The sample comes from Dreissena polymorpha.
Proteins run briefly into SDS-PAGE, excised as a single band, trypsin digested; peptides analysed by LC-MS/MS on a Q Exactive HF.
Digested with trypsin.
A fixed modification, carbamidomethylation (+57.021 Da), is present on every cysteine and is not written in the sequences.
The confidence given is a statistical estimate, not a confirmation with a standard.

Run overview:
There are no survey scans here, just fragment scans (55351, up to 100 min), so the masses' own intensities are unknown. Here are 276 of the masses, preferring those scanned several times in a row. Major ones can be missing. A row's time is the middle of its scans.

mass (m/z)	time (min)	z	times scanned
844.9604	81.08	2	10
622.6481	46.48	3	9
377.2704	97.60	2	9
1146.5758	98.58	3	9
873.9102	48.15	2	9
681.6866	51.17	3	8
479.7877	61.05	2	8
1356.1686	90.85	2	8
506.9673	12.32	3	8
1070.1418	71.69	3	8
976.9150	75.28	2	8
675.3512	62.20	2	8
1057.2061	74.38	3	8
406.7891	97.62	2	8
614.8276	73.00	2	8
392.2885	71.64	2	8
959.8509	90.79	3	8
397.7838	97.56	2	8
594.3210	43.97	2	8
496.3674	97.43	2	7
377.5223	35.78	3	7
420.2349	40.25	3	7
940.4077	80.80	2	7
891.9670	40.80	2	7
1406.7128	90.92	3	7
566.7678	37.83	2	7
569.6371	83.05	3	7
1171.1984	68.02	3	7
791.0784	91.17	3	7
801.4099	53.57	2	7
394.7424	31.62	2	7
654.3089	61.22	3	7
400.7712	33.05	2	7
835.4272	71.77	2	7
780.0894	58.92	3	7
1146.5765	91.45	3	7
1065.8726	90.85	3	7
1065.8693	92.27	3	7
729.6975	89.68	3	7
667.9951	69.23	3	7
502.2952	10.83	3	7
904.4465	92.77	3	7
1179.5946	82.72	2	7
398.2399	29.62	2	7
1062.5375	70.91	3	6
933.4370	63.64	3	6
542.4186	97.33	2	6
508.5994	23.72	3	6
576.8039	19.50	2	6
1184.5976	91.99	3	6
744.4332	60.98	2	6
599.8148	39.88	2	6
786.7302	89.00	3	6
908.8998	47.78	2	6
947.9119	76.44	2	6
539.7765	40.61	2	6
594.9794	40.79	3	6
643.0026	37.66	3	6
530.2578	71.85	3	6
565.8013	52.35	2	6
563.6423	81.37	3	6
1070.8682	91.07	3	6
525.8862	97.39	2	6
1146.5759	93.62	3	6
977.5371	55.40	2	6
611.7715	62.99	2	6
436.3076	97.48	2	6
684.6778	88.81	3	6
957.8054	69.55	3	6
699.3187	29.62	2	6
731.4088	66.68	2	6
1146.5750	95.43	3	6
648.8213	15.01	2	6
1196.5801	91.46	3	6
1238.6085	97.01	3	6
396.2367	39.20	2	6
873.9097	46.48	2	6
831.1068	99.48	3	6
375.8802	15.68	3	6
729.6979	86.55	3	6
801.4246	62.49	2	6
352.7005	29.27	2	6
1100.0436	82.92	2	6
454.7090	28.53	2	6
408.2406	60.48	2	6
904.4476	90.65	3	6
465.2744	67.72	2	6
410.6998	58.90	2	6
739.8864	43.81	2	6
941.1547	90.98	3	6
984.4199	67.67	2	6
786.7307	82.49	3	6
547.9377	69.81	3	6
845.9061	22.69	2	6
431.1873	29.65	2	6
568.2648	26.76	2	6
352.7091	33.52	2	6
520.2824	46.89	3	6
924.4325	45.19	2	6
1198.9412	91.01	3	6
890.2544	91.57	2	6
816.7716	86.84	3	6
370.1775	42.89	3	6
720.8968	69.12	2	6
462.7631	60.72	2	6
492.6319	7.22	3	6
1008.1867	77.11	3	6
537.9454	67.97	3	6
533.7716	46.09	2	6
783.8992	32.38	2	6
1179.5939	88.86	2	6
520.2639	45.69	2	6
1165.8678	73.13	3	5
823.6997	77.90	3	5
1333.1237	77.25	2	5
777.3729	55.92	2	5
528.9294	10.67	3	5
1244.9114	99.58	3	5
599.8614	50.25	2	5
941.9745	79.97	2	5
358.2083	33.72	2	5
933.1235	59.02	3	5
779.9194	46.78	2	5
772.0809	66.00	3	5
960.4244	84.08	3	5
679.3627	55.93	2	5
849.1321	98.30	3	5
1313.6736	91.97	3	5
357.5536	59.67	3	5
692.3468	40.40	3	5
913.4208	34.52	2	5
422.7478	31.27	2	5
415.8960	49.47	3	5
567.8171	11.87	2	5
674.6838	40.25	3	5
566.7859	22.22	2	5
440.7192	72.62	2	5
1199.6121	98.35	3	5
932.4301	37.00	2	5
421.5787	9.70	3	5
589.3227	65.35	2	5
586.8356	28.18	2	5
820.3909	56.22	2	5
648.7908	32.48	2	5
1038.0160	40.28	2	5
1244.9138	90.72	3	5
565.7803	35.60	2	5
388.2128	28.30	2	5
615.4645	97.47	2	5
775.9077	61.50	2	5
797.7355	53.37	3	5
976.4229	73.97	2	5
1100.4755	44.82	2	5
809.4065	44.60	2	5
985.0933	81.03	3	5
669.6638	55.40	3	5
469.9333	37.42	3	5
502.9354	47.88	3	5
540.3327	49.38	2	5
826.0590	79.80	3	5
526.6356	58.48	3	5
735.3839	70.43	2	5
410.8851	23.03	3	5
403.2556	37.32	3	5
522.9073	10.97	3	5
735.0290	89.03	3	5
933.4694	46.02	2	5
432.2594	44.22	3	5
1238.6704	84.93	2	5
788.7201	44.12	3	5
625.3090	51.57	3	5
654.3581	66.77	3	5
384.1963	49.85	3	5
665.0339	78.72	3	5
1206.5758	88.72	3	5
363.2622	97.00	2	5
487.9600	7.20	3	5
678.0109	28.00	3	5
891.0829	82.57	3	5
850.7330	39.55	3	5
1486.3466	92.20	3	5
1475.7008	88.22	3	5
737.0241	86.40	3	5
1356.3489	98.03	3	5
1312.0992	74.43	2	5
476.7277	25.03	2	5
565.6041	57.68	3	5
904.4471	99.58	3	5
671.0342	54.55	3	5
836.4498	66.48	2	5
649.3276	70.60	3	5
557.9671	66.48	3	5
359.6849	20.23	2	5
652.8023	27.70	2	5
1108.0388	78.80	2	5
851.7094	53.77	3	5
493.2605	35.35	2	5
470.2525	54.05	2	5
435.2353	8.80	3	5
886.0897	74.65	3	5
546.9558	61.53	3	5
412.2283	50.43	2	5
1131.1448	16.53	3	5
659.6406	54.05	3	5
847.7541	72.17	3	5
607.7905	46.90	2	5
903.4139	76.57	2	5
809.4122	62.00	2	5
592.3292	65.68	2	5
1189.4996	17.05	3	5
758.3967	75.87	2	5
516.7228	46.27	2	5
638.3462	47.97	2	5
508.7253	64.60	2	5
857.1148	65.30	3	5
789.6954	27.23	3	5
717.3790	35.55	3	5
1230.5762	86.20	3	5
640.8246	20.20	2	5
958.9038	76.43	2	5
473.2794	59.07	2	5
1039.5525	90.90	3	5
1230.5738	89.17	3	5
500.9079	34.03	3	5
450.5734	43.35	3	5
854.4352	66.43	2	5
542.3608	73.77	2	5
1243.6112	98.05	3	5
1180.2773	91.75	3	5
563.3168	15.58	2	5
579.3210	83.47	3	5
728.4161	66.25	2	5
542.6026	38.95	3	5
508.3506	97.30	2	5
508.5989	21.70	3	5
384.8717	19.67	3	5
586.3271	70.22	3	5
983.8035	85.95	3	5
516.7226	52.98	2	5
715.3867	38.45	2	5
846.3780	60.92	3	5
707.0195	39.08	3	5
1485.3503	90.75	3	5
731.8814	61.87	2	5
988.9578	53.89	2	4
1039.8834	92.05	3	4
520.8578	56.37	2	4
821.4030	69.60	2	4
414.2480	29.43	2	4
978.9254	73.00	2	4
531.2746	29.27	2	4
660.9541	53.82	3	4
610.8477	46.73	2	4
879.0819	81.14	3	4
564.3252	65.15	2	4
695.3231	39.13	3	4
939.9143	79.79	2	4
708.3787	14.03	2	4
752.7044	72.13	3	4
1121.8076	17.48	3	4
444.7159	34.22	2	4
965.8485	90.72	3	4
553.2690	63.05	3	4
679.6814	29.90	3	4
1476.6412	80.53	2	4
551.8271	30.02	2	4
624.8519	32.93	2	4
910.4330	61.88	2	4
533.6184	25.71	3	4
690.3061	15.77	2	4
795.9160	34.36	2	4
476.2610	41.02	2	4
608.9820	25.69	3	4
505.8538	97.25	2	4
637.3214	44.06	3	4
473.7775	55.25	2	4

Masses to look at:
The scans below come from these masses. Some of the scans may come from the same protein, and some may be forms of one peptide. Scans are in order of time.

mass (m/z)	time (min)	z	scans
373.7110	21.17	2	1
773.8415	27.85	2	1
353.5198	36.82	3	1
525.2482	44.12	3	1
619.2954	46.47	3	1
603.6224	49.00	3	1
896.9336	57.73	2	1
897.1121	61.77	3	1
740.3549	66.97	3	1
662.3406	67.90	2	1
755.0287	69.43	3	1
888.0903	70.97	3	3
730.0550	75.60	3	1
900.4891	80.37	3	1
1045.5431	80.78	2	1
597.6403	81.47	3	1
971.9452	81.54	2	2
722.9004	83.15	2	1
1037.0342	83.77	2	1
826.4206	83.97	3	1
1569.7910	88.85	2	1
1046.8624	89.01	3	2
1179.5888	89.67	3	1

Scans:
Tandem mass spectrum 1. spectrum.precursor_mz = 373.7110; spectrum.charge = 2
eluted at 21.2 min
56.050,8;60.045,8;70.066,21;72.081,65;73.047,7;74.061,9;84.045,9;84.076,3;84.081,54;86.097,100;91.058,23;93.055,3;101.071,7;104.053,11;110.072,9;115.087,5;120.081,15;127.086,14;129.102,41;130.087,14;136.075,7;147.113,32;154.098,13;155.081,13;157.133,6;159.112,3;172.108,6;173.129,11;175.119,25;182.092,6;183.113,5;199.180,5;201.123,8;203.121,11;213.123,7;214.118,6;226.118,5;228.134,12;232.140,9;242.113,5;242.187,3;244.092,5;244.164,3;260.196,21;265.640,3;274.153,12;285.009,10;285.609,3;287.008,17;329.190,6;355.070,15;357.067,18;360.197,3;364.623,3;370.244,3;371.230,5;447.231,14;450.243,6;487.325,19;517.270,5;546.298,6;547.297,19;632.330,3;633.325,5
Possible sequences:
#1 LSVSGAGR (90%)
From: F5/8 type C domain-containing protein (DPMN_003957, A0A9D4MPW6)
Ion assignments:
  86.097 imm. L/I
  72.081 imm. V
  175.119 y1
  447.231 y5
  173.129 a2
  232.140 y2
  201.123 b2
  60.045 imm. S
  546.298 y6
  183.113 b2-18
  633.325 y7
  360.197 y4

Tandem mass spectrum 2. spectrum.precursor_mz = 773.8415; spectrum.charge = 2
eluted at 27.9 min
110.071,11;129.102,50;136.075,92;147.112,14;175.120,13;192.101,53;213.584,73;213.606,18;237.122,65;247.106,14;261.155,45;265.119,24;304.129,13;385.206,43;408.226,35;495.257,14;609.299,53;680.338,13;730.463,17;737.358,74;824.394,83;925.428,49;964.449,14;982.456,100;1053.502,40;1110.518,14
Possible sequences:
#1 YTGDGAGTSGAGGSFGGK (99%)
From: F5/8 type C domain-containing protein (DPMN_003957, A0A9D4MPW6)
Ion assignments:
  982.456 y12
  136.075 imm. Y
  824.394 y10
  737.358 y9
  237.122 a2
  609.299 y7
  129.102 y1-18
  925.428 y11
  261.155 y3
  1053.502 y13
  408.226 y4
  265.119 b2
  247.106 b2-18
  147.112 y1
  964.449 y12-18
  495.257 y5
  1110.518 y14
  304.129 b3-18
  680.338 y8

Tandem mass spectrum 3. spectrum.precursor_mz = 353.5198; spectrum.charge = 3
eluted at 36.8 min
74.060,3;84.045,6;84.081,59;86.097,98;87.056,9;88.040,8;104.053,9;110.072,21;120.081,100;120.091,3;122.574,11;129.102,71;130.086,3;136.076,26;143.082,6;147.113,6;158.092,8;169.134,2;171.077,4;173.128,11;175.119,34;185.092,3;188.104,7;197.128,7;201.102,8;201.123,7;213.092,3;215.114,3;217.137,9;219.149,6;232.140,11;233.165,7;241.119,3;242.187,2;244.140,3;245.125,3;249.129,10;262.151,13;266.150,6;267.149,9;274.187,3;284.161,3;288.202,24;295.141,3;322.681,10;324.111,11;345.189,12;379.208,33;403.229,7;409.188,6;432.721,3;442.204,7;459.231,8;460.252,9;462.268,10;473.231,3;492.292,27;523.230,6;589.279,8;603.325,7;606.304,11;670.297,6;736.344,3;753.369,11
Possible sequences:
#1 LKFFNM[Oxidation]SR (99%)
From: Uncharacterized protein (DPMN_109177, A0A9D4QLQ9)
Ion assignments:
  120.081 imm. F
  86.097 imm. L/I
  84.081 imm. K-17
  175.119 y1
  262.151 y2
  345.189 y3-64
  122.574 y2-18^2
  606.304 y5-64
  753.369 y6-64
  87.056 imm. N
  104.053 imm. M
  158.092 y1-17
  459.231 y4-64
  409.188 y3
  670.297 y5
  523.230 y4
  244.140 y2-18
  245.125 y2-17
  473.231 y7^2
  242.187 b2

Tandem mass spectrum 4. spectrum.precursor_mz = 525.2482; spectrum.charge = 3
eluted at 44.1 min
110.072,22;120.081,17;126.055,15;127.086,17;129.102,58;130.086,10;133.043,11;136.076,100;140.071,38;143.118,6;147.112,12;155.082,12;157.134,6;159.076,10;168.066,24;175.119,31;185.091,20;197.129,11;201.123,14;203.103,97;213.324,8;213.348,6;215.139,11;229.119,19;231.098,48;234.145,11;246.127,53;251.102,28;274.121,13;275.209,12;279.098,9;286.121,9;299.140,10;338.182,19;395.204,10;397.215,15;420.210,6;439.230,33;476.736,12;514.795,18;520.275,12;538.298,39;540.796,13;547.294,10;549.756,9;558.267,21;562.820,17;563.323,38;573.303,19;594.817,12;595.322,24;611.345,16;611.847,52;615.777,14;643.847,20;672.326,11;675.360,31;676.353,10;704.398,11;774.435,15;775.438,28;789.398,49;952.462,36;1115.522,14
Possible sequences:
#1 TELDYYNHVTYR (99%)
From: Uncharacterized protein (DPMN_109177, A0A9D4QLQ9)
Ion assignments:
  136.076 imm. Y
  203.103 a2
  789.398 y6
  231.098 b2
  538.298 y4
  952.462 y7
  439.230 y3
  175.119 y1
  675.360 y5
  251.102 int DY-28
  110.072 imm. H
  558.267 y8^2
  229.119 int LD
  338.182 y2
  615.777 y9^2
  201.123 int VT
  1115.522 y8
  476.736 y7^2
  672.326 y10^2
  395.204 y6^2
  549.756 y8-17^2
  279.098 int DY

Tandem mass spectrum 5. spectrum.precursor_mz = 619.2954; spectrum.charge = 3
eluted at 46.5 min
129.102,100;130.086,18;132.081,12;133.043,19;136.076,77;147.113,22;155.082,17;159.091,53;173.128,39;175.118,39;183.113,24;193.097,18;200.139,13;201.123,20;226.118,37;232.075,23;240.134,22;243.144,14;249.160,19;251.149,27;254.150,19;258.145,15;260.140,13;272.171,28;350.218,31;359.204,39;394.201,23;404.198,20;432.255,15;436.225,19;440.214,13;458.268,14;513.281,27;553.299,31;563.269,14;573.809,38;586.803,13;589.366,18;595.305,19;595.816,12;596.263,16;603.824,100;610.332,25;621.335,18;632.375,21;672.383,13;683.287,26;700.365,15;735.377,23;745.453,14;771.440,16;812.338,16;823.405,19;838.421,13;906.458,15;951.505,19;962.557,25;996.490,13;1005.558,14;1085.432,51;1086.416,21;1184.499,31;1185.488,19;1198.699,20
Possible sequences:
#1 IHVYPYCSTNYVPSR (99%)
From: F5/8 type C domain-containing protein (DPMN_003957, A0A9D4MPW6)
Ion assignments:
  136.076 imm. Y
  359.204 y3
  175.118 y1
  350.218 b3
  513.281 b4
  251.149 b2
  610.332 b5
  735.377 y6
  133.043 imm. C(cam)
  621.335 y5
  458.268 y4

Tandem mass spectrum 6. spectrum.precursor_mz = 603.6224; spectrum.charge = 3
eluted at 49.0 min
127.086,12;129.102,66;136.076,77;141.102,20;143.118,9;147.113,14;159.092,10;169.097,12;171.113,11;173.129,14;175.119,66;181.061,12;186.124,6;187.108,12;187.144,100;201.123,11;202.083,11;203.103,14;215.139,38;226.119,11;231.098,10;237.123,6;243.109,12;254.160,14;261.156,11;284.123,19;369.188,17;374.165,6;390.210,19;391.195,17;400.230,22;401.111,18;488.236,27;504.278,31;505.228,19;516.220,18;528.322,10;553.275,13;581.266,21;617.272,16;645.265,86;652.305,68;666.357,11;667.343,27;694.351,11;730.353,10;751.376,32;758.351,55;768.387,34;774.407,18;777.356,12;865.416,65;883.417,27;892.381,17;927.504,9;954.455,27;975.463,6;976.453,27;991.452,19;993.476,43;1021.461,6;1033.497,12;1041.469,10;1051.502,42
Possible sequences:
#1 RPDM[Oxidation]ELPADTYLTDR (99%)
From: Uncharacterized protein (DPMN_109177, A0A9D4QLQ9)
Ion assignments:
  187.144 int LT-28
  645.265 b5
  136.076 imm. Y
  175.119 y1
  865.416 y7-18
  758.351 b6
  1051.502 y9
  215.139 int LT
  768.387 y6
  504.278 y4
  667.343 y5
  883.417 y7
  954.455 y8
  581.266 b5-64
  141.102 int PA-28
  284.123 int PAD
  516.220 b4
  391.195 y3
  369.188 b3
  617.272 a5
  254.160 b2
  1033.497 y9-18
  169.097 int PA
  694.351 b6-64
  730.353 a6
  1041.469 b9
  374.165 y3-17

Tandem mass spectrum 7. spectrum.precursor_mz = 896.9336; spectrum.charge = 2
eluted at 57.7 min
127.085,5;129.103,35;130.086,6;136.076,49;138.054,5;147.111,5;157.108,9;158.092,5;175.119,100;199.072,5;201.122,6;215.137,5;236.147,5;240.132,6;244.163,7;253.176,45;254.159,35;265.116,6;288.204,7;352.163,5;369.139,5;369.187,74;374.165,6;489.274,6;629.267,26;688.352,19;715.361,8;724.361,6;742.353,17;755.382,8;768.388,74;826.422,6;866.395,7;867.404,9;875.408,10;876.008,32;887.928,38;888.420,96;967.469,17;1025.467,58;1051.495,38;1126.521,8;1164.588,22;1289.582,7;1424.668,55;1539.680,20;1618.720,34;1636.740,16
Compared with scan 6, this peptide measures about 15.99 Da lighter. Shared peaks include that scan's b2, b3, y1, y6 and y9. Moved by the same mass: scan 6's b5 to 629.267, b6 to 742.353, b9 to 1025.467.
Possible sequences:
#1 RPDMELPADTYLTDR (99%)
From: Uncharacterized protein (DPMN_109177, A0A9D4QLQ9)
Ion assignments:
  175.119 y1
  888.420 precursor-17^2
  369.187 b3
  768.388 y6
  1025.467 b9
  1424.668 y12
  136.076 imm. Y
  887.928 precursor-18^2
  1051.495 y9
  254.159 b2
  1618.720 b14
  629.267 b5
  1164.588 y10
  1539.680 y13
  742.353 b6
  1636.740 y14
  157.108 y1-18
  1126.521 b10
  1289.582 b11
  866.395 y7-17
  265.116 int TY
  374.165 y3-17
  158.092 y1-17
  215.137 int LT
  236.147 b2-18
  352.163 b3-17

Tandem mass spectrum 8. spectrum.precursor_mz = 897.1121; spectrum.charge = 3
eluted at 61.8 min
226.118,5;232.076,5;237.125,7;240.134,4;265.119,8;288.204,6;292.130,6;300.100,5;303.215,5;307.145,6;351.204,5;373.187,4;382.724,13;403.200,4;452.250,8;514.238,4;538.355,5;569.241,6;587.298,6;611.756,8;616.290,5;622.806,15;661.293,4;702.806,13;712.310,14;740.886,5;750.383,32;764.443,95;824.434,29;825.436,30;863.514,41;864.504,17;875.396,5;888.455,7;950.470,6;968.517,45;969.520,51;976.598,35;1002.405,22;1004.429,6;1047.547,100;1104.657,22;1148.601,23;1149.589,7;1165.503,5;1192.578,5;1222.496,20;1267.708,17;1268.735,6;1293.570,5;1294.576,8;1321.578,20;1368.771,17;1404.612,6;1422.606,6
Possible sequences:
#1 ACLDRCPEYGVTYQIVPEHIIR (99%)
From: Apple domain-containing protein (DPMN_077592, A0A9D3YQX1)
Ion assignments:
  764.443 y6
  863.514 y7
  976.598 y8
  1002.405 b8
  1104.657 y9
  1222.496 b10
  1321.578 b11
  1368.771 y11
  1267.708 y10
  382.724 y6^2
  702.806 b12-18^2
  1294.576 a11 isotope
  611.756 b10^2
  265.119 int TY
  237.125 int TY-28
  292.130 int YQ
  1404.612 b12-18
  288.204 y2
  1422.606 b12
  1192.578 b20-18^2
  1293.570 a11
  538.355 y4
  232.076 b2
  616.290 b5
  661.293 b11^2

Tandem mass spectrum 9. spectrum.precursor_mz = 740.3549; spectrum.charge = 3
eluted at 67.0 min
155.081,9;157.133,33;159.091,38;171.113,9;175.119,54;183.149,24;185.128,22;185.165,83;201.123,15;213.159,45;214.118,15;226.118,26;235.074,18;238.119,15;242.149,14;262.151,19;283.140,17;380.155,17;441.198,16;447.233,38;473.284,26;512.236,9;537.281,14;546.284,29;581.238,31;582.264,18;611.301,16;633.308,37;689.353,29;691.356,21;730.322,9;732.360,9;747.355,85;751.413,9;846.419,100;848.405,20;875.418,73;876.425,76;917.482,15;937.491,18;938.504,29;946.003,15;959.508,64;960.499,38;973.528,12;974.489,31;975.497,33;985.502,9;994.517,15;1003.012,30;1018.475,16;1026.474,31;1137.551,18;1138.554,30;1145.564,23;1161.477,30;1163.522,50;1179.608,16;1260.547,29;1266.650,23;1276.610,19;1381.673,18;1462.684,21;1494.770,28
Possible sequences:
#1 LAGGGSGGSIWLHCDTITGFGR (90%)
From: F5/8 type C domain-containing protein (DPMN_003957, A0A9D4MPW6)
Ion assignments:
  175.119 y1
  1163.522 y10
  159.091 imm. W
  157.133 a2
  1026.474 y9
  185.128 b2
  1462.684 y12
  1276.610 y11
  582.264 y10^2
  537.281 y5
  242.149 b3
  751.413 y7

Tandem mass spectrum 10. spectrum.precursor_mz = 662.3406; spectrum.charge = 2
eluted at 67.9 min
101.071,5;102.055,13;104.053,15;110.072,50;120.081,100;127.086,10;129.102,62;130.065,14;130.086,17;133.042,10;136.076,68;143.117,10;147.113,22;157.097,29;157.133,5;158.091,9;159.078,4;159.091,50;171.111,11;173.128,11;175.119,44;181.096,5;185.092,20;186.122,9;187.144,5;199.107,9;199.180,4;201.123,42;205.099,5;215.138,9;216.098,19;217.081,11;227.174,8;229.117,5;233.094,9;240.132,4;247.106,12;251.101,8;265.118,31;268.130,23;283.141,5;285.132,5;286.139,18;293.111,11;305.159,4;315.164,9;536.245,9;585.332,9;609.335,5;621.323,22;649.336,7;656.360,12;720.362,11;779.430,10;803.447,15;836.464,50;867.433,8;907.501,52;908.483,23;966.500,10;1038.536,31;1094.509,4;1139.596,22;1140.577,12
Possible sequences:
#1 SPTMAGGLFSISR (99%)
From: Polypeptide N-acetylgalactosaminyltransferase (DPMN_062132, A0A9D4HJW7)
Ion assignments:
  120.081 imm. F
  907.501 y9
  836.464 y8
  175.119 y1
  1038.536 y10
  157.097 a2
  268.130 b3-18
  1139.596 y11
  185.092 b2
  286.139 b3
  104.053 imm. M
  158.091 y1-17
  609.335 y5

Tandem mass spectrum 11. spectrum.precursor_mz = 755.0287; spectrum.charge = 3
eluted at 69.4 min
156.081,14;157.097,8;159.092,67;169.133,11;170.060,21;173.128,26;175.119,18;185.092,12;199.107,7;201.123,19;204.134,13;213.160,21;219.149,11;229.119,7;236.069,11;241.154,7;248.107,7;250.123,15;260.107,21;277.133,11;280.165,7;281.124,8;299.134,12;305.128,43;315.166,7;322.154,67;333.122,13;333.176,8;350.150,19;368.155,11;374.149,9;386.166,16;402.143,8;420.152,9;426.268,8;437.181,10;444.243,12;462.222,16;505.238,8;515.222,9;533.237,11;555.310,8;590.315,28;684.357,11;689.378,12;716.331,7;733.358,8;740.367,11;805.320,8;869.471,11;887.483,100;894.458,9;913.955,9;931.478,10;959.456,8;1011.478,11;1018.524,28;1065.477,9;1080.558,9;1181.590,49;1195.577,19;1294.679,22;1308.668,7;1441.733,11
Possible sequences:
#1 WYSPSNSFIYMPTVKEEGK (75%)
Ion assignments:
  887.483 y8
  159.092 imm. W
  322.154 a2
  1181.590 y10
  590.315 y5
  1018.524 y9
  173.128 int TV-28
  1294.679 y11
  350.150 b2
  201.123 int TV
  386.166 int SPSN
  462.222 y4
  204.134 y2
  689.378 y6
  444.243 y8^2
  185.092 int SP
  299.134 int PSN
  1441.733 y12
  684.357 int PTVKEE
  533.237 int PSNSF
  869.471 y8-18
  437.181 b3
  913.955 y16^2
  1065.477 b9-17
  805.320 b7-17
  157.097 int SP-28
  281.124 int PSN-18
  333.176 y3
  426.268 int PTVK
  555.310 int PTVKE
  315.166 y3-18
  199.107 int PT

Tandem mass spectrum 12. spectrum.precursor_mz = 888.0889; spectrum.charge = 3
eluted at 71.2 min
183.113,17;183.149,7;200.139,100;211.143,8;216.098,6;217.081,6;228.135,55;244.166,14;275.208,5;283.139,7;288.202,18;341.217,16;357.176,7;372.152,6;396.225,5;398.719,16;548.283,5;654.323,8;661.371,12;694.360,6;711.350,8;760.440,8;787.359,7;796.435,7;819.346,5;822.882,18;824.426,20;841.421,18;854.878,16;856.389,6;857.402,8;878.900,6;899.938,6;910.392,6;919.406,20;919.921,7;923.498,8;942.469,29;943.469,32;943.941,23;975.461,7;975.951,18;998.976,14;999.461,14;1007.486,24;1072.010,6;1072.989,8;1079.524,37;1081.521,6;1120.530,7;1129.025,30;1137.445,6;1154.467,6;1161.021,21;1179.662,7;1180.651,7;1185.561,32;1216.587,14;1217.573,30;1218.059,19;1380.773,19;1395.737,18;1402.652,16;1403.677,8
Possible sequences: unassigned

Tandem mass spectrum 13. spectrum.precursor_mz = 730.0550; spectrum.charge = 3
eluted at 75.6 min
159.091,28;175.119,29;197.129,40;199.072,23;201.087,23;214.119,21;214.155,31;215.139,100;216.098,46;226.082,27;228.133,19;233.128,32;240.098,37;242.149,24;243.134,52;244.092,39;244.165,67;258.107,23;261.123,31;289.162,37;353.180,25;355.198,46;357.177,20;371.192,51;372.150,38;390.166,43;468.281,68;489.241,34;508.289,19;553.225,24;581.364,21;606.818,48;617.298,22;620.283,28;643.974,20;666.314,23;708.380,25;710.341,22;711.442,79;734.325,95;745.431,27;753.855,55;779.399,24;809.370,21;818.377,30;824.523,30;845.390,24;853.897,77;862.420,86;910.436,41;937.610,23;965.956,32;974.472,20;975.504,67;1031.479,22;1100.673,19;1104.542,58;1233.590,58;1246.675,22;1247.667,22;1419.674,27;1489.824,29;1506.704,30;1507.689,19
Possible sequences:
#1 NEQLDVPYEYLLPEKIPK (90%)
From: Uncharacterized protein (DPMN_109177, A0A9D4QLQ9)
Ion assignments:
  711.442 y6
  244.165 y2
  216.098 a2
  244.092 b2
  372.150 b3
  824.523 y7
  1489.824 y12
  745.431 y12^2
  226.082 b2-18
  937.610 y8
  1100.673 y9
Likely also present: LEQLAESWEELKNMAENR, 3+, precursor 730.69. Ions: y1 175.119, b2 243.134, y2 289.162, b3 371.192, y4 489.241, y5 620.283, y6 734.325, y7 862.420, y8 975.504, y9 1104.542, y10 1233.590, y11 1419.674, y12 1506.704

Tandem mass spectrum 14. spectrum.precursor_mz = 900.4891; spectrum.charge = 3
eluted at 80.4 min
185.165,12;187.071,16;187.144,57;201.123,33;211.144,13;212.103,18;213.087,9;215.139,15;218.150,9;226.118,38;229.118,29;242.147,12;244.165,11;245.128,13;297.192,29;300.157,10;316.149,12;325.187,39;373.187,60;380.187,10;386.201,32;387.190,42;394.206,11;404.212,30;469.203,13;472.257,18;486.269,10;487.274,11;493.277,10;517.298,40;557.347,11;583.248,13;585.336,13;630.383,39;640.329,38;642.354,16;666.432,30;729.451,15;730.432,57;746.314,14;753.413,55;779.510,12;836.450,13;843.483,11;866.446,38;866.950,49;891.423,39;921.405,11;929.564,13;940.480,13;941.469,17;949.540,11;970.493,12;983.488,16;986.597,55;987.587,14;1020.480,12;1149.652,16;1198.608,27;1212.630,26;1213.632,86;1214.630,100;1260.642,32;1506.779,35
Possible sequences:
#1 TLPGGISVEIPQGGENYGSLVLIQEK as its M+1 isotope (90%)
From: Uncharacterized protein (DPMN_109177, A0A9D4QLQ9)
Ion assignments:
  187.144 a2
  986.597 y9
  866.950 y16^2 isotope
  387.190 y3-17
  517.298 y4
  630.383 y5
  325.187 int LPGG
  866.446 y16^2
  1506.779 y14
  386.201 y3-18
  404.212 y3
  212.103 int PGG
  1149.652 y10
  729.451 y6
  215.139 b2
  929.564 y8
  469.203 int PQGGE
  583.248 int PQGGEN
  836.450 b9-18
  316.149 int SVE
  949.540 b10-18

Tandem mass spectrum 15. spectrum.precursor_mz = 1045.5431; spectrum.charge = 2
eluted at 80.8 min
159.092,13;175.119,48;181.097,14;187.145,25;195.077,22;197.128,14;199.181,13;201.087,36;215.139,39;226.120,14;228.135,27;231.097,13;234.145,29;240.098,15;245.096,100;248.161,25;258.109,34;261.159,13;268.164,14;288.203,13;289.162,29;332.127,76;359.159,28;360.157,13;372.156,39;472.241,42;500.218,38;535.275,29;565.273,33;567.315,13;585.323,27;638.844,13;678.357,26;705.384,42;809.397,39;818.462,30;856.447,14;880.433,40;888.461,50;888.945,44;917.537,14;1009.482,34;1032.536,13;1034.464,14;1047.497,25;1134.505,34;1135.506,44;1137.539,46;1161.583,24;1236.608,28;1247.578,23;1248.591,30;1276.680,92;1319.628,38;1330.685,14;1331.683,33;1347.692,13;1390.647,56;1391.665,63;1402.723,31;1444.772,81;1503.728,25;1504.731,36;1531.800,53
Possible sequences:
#1 EAIPM[Oxidation]SPAPFDVLGLTAESK as its M+1 isotope (90%)
From: Uncharacterized protein (DPMN_163609, A0A9D4EU95)
Ion assignments:
  1276.680 y12
  1444.772 y14
  332.127 int PM[Oxidation]S
  1531.800 y15
  888.461 y17^2
  705.384 y7
  500.218 int PM[Oxidation]SPA
  201.087 b2
  1331.683 y13-17 isotope
  818.462 y8
  535.275 y5
  234.145 y2
  856.447 y17-64^2
  917.537 y9
  1330.685 y13-17
  360.157 int PFD
  638.844 y12^2

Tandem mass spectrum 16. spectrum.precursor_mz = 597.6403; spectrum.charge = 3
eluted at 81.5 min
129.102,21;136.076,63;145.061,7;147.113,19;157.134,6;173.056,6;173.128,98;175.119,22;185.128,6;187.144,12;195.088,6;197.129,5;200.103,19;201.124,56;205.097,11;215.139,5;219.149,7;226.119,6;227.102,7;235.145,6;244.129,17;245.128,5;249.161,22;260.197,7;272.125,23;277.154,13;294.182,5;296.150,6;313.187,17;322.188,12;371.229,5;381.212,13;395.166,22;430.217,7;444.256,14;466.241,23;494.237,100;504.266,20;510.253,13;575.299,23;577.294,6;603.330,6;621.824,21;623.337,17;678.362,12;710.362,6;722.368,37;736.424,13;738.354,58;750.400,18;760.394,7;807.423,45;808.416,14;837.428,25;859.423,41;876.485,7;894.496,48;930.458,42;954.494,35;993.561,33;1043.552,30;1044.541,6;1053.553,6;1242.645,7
Possible sequences:
#1 HGAEVPFVFGFVDELK (99%)
From: Carboxylic ester hydrolase (DPMN_055326, A0A9D4HTY9)
Ion assignments:
  494.237 b5
  738.354 b7
  807.423 y7
  954.494 y8
  837.428 b8
  466.241 a5
  395.166 b4
  129.102 y1-18
  504.266 y4
  147.113 y1
  750.400 y6
  260.197 y2
  603.330 y5
  296.150 b6^2
  195.088 b2
  710.362 a7
  1053.553 y9
  371.229 y3-18

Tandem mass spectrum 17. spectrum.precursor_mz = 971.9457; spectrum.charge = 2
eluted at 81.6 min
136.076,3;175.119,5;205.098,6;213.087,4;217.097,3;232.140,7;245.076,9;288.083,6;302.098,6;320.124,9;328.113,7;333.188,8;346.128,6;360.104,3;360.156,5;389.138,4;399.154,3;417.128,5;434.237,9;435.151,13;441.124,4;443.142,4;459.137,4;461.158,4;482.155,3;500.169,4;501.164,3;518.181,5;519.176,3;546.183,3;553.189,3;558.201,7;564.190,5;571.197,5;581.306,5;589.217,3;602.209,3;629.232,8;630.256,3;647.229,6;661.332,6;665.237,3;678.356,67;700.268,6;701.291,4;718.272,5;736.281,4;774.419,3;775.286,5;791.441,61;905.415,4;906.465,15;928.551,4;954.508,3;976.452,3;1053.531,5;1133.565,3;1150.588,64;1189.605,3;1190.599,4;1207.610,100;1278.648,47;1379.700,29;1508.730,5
Possible sequences:
#1 FGDDETAGPFDLPFTTGR (99%)
From: Uncharacterized protein (DPMN_109177, A0A9D4QLQ9)
Ion assignments:
  1207.610 y11
  678.356 y6
  1150.588 y10
  791.441 y7
  1278.648 y12
  1379.700 y13
  906.465 y8
  435.151 b4
  320.124 b3
  434.237 y4
  245.076 int DE
  333.188 y3
  232.140 y2
  647.229 b6-18
  205.098 b2
  288.083 int GDD
  661.332 y6-17
  417.128 int GDDE
  360.156 int PFD
  775.286 b8-18
  175.119 y1
  1508.730 y14
  581.306 y5
  718.272 b7-18
  1053.531 y9
  564.190 b5
  1190.599 y11-18 isotope
  736.281 b7
  546.183 b5-18
  1189.605 y11-18
  774.419 y7-17
  1133.565 y10-17
  665.237 b6
  360.104 int DDE

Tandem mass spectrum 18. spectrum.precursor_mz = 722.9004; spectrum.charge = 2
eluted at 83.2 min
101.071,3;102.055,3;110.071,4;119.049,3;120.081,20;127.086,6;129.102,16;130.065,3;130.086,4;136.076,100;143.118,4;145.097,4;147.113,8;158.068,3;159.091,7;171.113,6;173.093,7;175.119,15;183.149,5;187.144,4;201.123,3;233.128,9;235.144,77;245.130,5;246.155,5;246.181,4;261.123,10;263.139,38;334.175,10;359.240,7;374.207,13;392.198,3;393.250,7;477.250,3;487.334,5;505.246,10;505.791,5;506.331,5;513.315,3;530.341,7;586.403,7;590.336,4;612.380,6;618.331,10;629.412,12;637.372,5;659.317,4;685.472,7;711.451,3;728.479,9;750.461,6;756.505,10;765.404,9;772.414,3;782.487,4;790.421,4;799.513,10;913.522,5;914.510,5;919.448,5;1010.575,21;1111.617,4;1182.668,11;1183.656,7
Possible sequences:
#1 YVATPYLMLFVK (99%)
From: Uncharacterized protein (DPMN_109177, A0A9D4QLQ9)
Ion assignments:
  136.076 imm. Y
  235.144 a2
  263.139 b2
  1010.575 y8
  120.081 imm. F
  129.102 y1-18
  374.207 int PYL
  1182.668 y10
  618.331 int PYLML
  261.123 int PY
  334.175 b3
  505.246 int PYLM
  765.404 int PYLMLF
  233.128 int PY-28
  147.113 y1
  173.093 int AT
  393.250 y3
  750.461 y6
  171.113 int VA
  637.372 y5
  913.522 y7
  505.791 y8^2
  506.331 y4
  245.130 b2-18
  130.086 y1-17
  145.097 int AT-28
  143.118 int VA-28
  246.181 y2
  1111.617 y9
  392.198 int MLF

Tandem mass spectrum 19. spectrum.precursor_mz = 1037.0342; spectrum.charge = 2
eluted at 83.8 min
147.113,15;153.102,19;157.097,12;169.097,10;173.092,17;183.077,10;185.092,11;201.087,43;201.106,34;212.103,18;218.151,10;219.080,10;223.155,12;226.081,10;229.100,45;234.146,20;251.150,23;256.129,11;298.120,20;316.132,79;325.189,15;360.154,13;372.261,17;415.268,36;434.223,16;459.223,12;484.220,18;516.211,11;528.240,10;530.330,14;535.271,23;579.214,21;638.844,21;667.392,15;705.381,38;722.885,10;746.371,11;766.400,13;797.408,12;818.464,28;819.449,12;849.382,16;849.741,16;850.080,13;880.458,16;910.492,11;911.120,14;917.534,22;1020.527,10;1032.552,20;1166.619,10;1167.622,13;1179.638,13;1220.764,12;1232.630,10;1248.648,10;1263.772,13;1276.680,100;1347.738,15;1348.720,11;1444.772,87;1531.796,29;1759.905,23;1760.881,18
Possible sequences:
#1 EAIPMSPAPFDVLGLTAESK (99%)
From: Uncharacterized protein (DPMN_163609, A0A9D4EU95)
Ion assignments:
  1276.680 y12
  1444.772 y14
  316.132 int PMS
  229.100 int PM
  201.087 b2
  705.381 y7
  201.106 int PM-28
  1531.796 y15
  818.464 y8
  1759.905 y17
  535.271 y5
  917.534 y9
  638.844 y12^2
  1032.552 y10
  298.120 int PMS-18
  234.146 y2
  484.220 int PMSPA
  173.092 a2
  434.223 y4
  880.458 y17^2
  1347.738 y13
  147.113 y1
  1179.638 y11
  766.400 y15^2
  360.154 int PFD
  459.223 int PFDV
  157.097 int SP-28
  185.092 int SP
  256.129 int SPA
  183.077 b2-18
  169.097 int PA
  722.885 y14^2
  219.080 int MS

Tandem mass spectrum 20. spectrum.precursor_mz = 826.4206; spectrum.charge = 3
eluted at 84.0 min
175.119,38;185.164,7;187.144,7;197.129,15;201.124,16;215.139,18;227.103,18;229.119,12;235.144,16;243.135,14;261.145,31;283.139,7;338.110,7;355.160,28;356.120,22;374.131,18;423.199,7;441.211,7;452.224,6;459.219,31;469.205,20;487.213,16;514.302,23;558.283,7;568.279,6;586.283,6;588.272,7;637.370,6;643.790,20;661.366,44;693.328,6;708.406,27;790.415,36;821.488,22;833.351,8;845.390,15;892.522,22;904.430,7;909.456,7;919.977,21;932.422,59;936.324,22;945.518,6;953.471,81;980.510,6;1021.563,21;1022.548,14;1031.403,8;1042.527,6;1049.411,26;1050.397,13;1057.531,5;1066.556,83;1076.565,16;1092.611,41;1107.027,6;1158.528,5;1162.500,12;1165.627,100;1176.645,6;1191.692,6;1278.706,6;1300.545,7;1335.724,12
Possible sequences:
#1 SGHAVHEDVPEQVAEALATFLTR (99%)
From: Protein phosphatase methylesterase 1 (DPMN_116864, A0A9D4KPQ3)
Ion assignments:
  932.422 b9
  1092.611 y10
  175.119 y1
  355.160 int PEQ
  708.406 y6
  821.488 y7
  892.522 y8
  1021.563 y9
  643.790 b12^2
  833.351 b8
  904.430 a9
  1191.692 y11
  637.370 y5
  452.224 b5
  693.328 b13^2
  1158.528 b11

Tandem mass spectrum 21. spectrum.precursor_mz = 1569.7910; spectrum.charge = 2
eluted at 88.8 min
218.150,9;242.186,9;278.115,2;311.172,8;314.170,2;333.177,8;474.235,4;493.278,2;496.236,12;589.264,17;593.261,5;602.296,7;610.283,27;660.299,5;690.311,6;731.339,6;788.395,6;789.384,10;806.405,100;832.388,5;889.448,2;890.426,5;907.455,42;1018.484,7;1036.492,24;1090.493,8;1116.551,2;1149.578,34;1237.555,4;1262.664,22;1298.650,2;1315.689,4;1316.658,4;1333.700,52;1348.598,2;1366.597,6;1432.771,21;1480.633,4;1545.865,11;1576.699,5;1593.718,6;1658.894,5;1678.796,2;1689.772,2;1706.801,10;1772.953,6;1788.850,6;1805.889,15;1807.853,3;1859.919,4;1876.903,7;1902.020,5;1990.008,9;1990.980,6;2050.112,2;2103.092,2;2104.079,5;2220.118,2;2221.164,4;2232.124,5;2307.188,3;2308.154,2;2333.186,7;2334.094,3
Possible sequences:
#1 AELKCETSGNFENLLVALLETPVNYDAK (75%)
Ion assignments:
  806.405 y7
  1333.700 y12
  907.455 y8
  1149.578 y10
  610.283 y5
  1036.492 y9
  1262.664 y11
  1432.771 y13
  589.264 int PVNYD
  1805.889 b16
  496.236 y4
  1545.865 y14
  1706.801 b15
  789.384 y7-17
  1990.008 b18
  242.186 int LK
  218.150 y2
  333.177 y3
  1090.493 b10
  311.172 int PVN
  2333.186 b21
  602.296 b5
  1018.484 y9-18
  1876.903 b17
  731.339 b6
  1772.953 y16
  1593.718 b14
  1788.850 b16-17
  788.395 y7-18
  1366.597 b12
  832.388 b7
  890.426 y8-17
  2232.124 b20
  1902.020 y17
  2104.079 b19 isotope
  1576.699 b14-17
  660.299 int PVNYDA
  593.261 y5-17
  1480.633 b13
  1237.555 b11
  1316.658 y12-17
  474.235 int PVNY
  1315.689 y12-18
  2307.188 y21
  889.448 y8-18
  1689.772 b15-17
  2103.092 b19
  1116.551 b20^2
  278.115 int NY
  314.170 b3
  1348.598 b12-18

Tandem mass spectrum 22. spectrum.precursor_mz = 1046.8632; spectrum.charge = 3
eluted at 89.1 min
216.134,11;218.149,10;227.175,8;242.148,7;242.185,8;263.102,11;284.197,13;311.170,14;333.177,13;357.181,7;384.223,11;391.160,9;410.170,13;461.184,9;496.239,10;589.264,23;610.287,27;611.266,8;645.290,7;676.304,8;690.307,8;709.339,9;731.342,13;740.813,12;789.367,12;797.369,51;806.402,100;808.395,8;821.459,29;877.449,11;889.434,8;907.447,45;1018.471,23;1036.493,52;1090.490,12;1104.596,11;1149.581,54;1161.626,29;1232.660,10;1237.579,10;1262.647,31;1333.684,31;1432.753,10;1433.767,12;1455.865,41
Possible sequences:
#1 AELKCETSGNFENLLVALLETPVNYDAK (75%)
Ion assignments:
  806.402 y7
  1149.581 y10
  1036.493 y9
  797.369 b14^2
  907.447 y8
  1262.647 y11
  1333.684 y12
  821.459 y15-17^2
  610.287 y5
  589.264 int PVNYD
  1018.471 y9-18
  311.170 int PVN
  284.197 int LVA
  731.342 b6
  333.177 y3
  1433.767 y13 isotope
  740.813 b13^2
  789.367 y7-17
  1090.490 b10
  218.149 y2
  496.239 y4
  1432.753 y13
  709.339 y6
  391.160 int NFE
  889.434 y8-18
  242.185 int LK
  227.175 int LL

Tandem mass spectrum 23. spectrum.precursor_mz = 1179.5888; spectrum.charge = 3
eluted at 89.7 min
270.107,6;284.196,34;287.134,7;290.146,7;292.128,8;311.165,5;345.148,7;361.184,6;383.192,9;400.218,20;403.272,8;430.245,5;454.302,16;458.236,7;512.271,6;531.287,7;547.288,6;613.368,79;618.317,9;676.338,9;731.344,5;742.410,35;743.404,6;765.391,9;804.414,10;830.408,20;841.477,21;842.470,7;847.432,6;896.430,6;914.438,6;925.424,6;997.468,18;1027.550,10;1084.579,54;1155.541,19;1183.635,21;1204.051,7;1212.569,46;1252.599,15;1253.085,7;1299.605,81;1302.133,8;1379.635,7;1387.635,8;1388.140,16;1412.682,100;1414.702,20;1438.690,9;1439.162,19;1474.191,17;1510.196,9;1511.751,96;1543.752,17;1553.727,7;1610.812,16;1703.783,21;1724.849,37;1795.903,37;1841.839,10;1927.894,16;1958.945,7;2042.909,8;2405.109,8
Possible sequences:
#1 LLGFSAATGDVVTFLDSHCECAVGWVEPLLDR as its M+2 isotope (90%)
From: Polypeptide N-acetylgalactosaminyltransferase (DPMN_062132, A0A9D4HJW7)
Ion assignments:
  613.368 y5
  1084.579 y9
  742.410 y6
  284.196 b3
  841.477 y7
  1703.783 y14
  1183.635 y10
  1414.702 y12
  1543.752 y13
  1927.894 y16
  1388.140 b26-18^2
  1027.550 y8
  1510.196 b28^2
  292.128 int GFS
  1387.635 y24^2
  2042.909 y17
  290.146 y2
  743.404 b8-18

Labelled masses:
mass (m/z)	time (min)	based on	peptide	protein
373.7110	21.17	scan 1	LSVSGAGR	F5/8 type C domain-containing protein (A0A9D4MPW6)
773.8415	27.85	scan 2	YTGDGAGTSGAGGSFGGK	F5/8 type C domain-containing protein (A0A9D4MPW6)
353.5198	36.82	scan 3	LKFFNM[Oxidation]SR	Uncharacterized protein (A0A9D4QLQ9)
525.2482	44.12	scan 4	TELDYYNHVTYR	Uncharacterized protein (A0A9D4QLQ9)
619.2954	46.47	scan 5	IHVYPYCSTNYVPSR	F5/8 type C domain-containing protein (A0A9D4MPW6)
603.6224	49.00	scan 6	RPDM[Oxidation]ELPADTYLTDR	Uncharacterized protein (A0A9D4QLQ9)
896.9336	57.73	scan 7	RPDMELPADTYLTDR	Uncharacterized protein (A0A9D4QLQ9)
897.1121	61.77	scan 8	ACLDRCPEYGVTYQIVPEHIIR	Apple domain-containing protein (A0A9D3YQX1)
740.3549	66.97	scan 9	LAGGGSGGSIWLHCDTITGFGR	F5/8 type C domain-containing protein (A0A9D4MPW6)
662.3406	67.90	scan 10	SPTMAGGLFSISR	Polypeptide N-acetylgalactosaminyltransferase (A0A9D4HJW7)
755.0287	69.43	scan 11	WYSPSNSFIYMPTVKEEGK (uncertain)	-
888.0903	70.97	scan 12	unknown	-
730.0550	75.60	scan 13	NEQLDVPYEYLLPEKIPK	Uncharacterized protein (A0A9D4QLQ9)
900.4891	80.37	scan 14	TLPGGISVEIPQGGENYGSLVLIQEK as its M+1 isotope	Uncharacterized protein (A0A9D4QLQ9)
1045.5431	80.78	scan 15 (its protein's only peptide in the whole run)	EAIPM[Oxidation]SPAPFDVLGLTAESK as its M+1 isotope	Uncharacterized protein (A0A9D4EU95) (rests on one peptide)
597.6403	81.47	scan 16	HGAEVPFVFGFVDELK	Carboxylic ester hydrolase (A0A9D4HTY9)
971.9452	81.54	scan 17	FGDDETAGPFDLPFTTGR	Uncharacterized protein (A0A9D4QLQ9)
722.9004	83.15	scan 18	YVATPYLMLFVK	Uncharacterized protein (A0A9D4QLQ9)
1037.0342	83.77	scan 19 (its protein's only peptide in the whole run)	EAIPMSPAPFDVLGLTAESK	Uncharacterized protein (A0A9D4EU95) (rests on one peptide)
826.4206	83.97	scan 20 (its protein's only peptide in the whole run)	SGHAVHEDVPEQVAEALATFLTR	Protein phosphatase methylesterase 1 (A0A9D4KPQ3) (rests on one peptide)
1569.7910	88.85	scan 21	AELKCETSGNFENLLVALLETPVNYDAK (uncertain)	-
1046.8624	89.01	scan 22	AELKCETSGNFENLLVALLETPVNYDAK (uncertain)	-
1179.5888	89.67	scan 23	LLGFSAATGDVVTFLDSHCECAVGWVEPLLDR as its M+2 isotope	Polypeptide N-acetylgalactosaminyltransferase (A0A9D4HJW7)

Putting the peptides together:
- Scans 1, 2, 5 and 9: 4 peptides of F5/8 type C domain-containing protein (DPMN_003957, A0A9D4MPW6). These scans cover residues 1436-1461, 2343-2364 and 4868-4882 of its 4935 residues.
- Scans 3, 4, 6, 7, 13, 14, 17 and 18: 7 peptides of Uncharacterized protein (DPMN_109177, A0A9D4QLQ9). These scans cover residues 95-102, 117-134, 184-195, 233-247, 311-336, 661-672 and 1011-1028 of its 1032 residues.
- Scans 10 and 23: 2 peptides of Polypeptide N-acetylgalactosaminyltransferase (DPMN_062132, A0A9D4HJW7). These scans cover residues 32-63 and 128-140 of its 394 residues.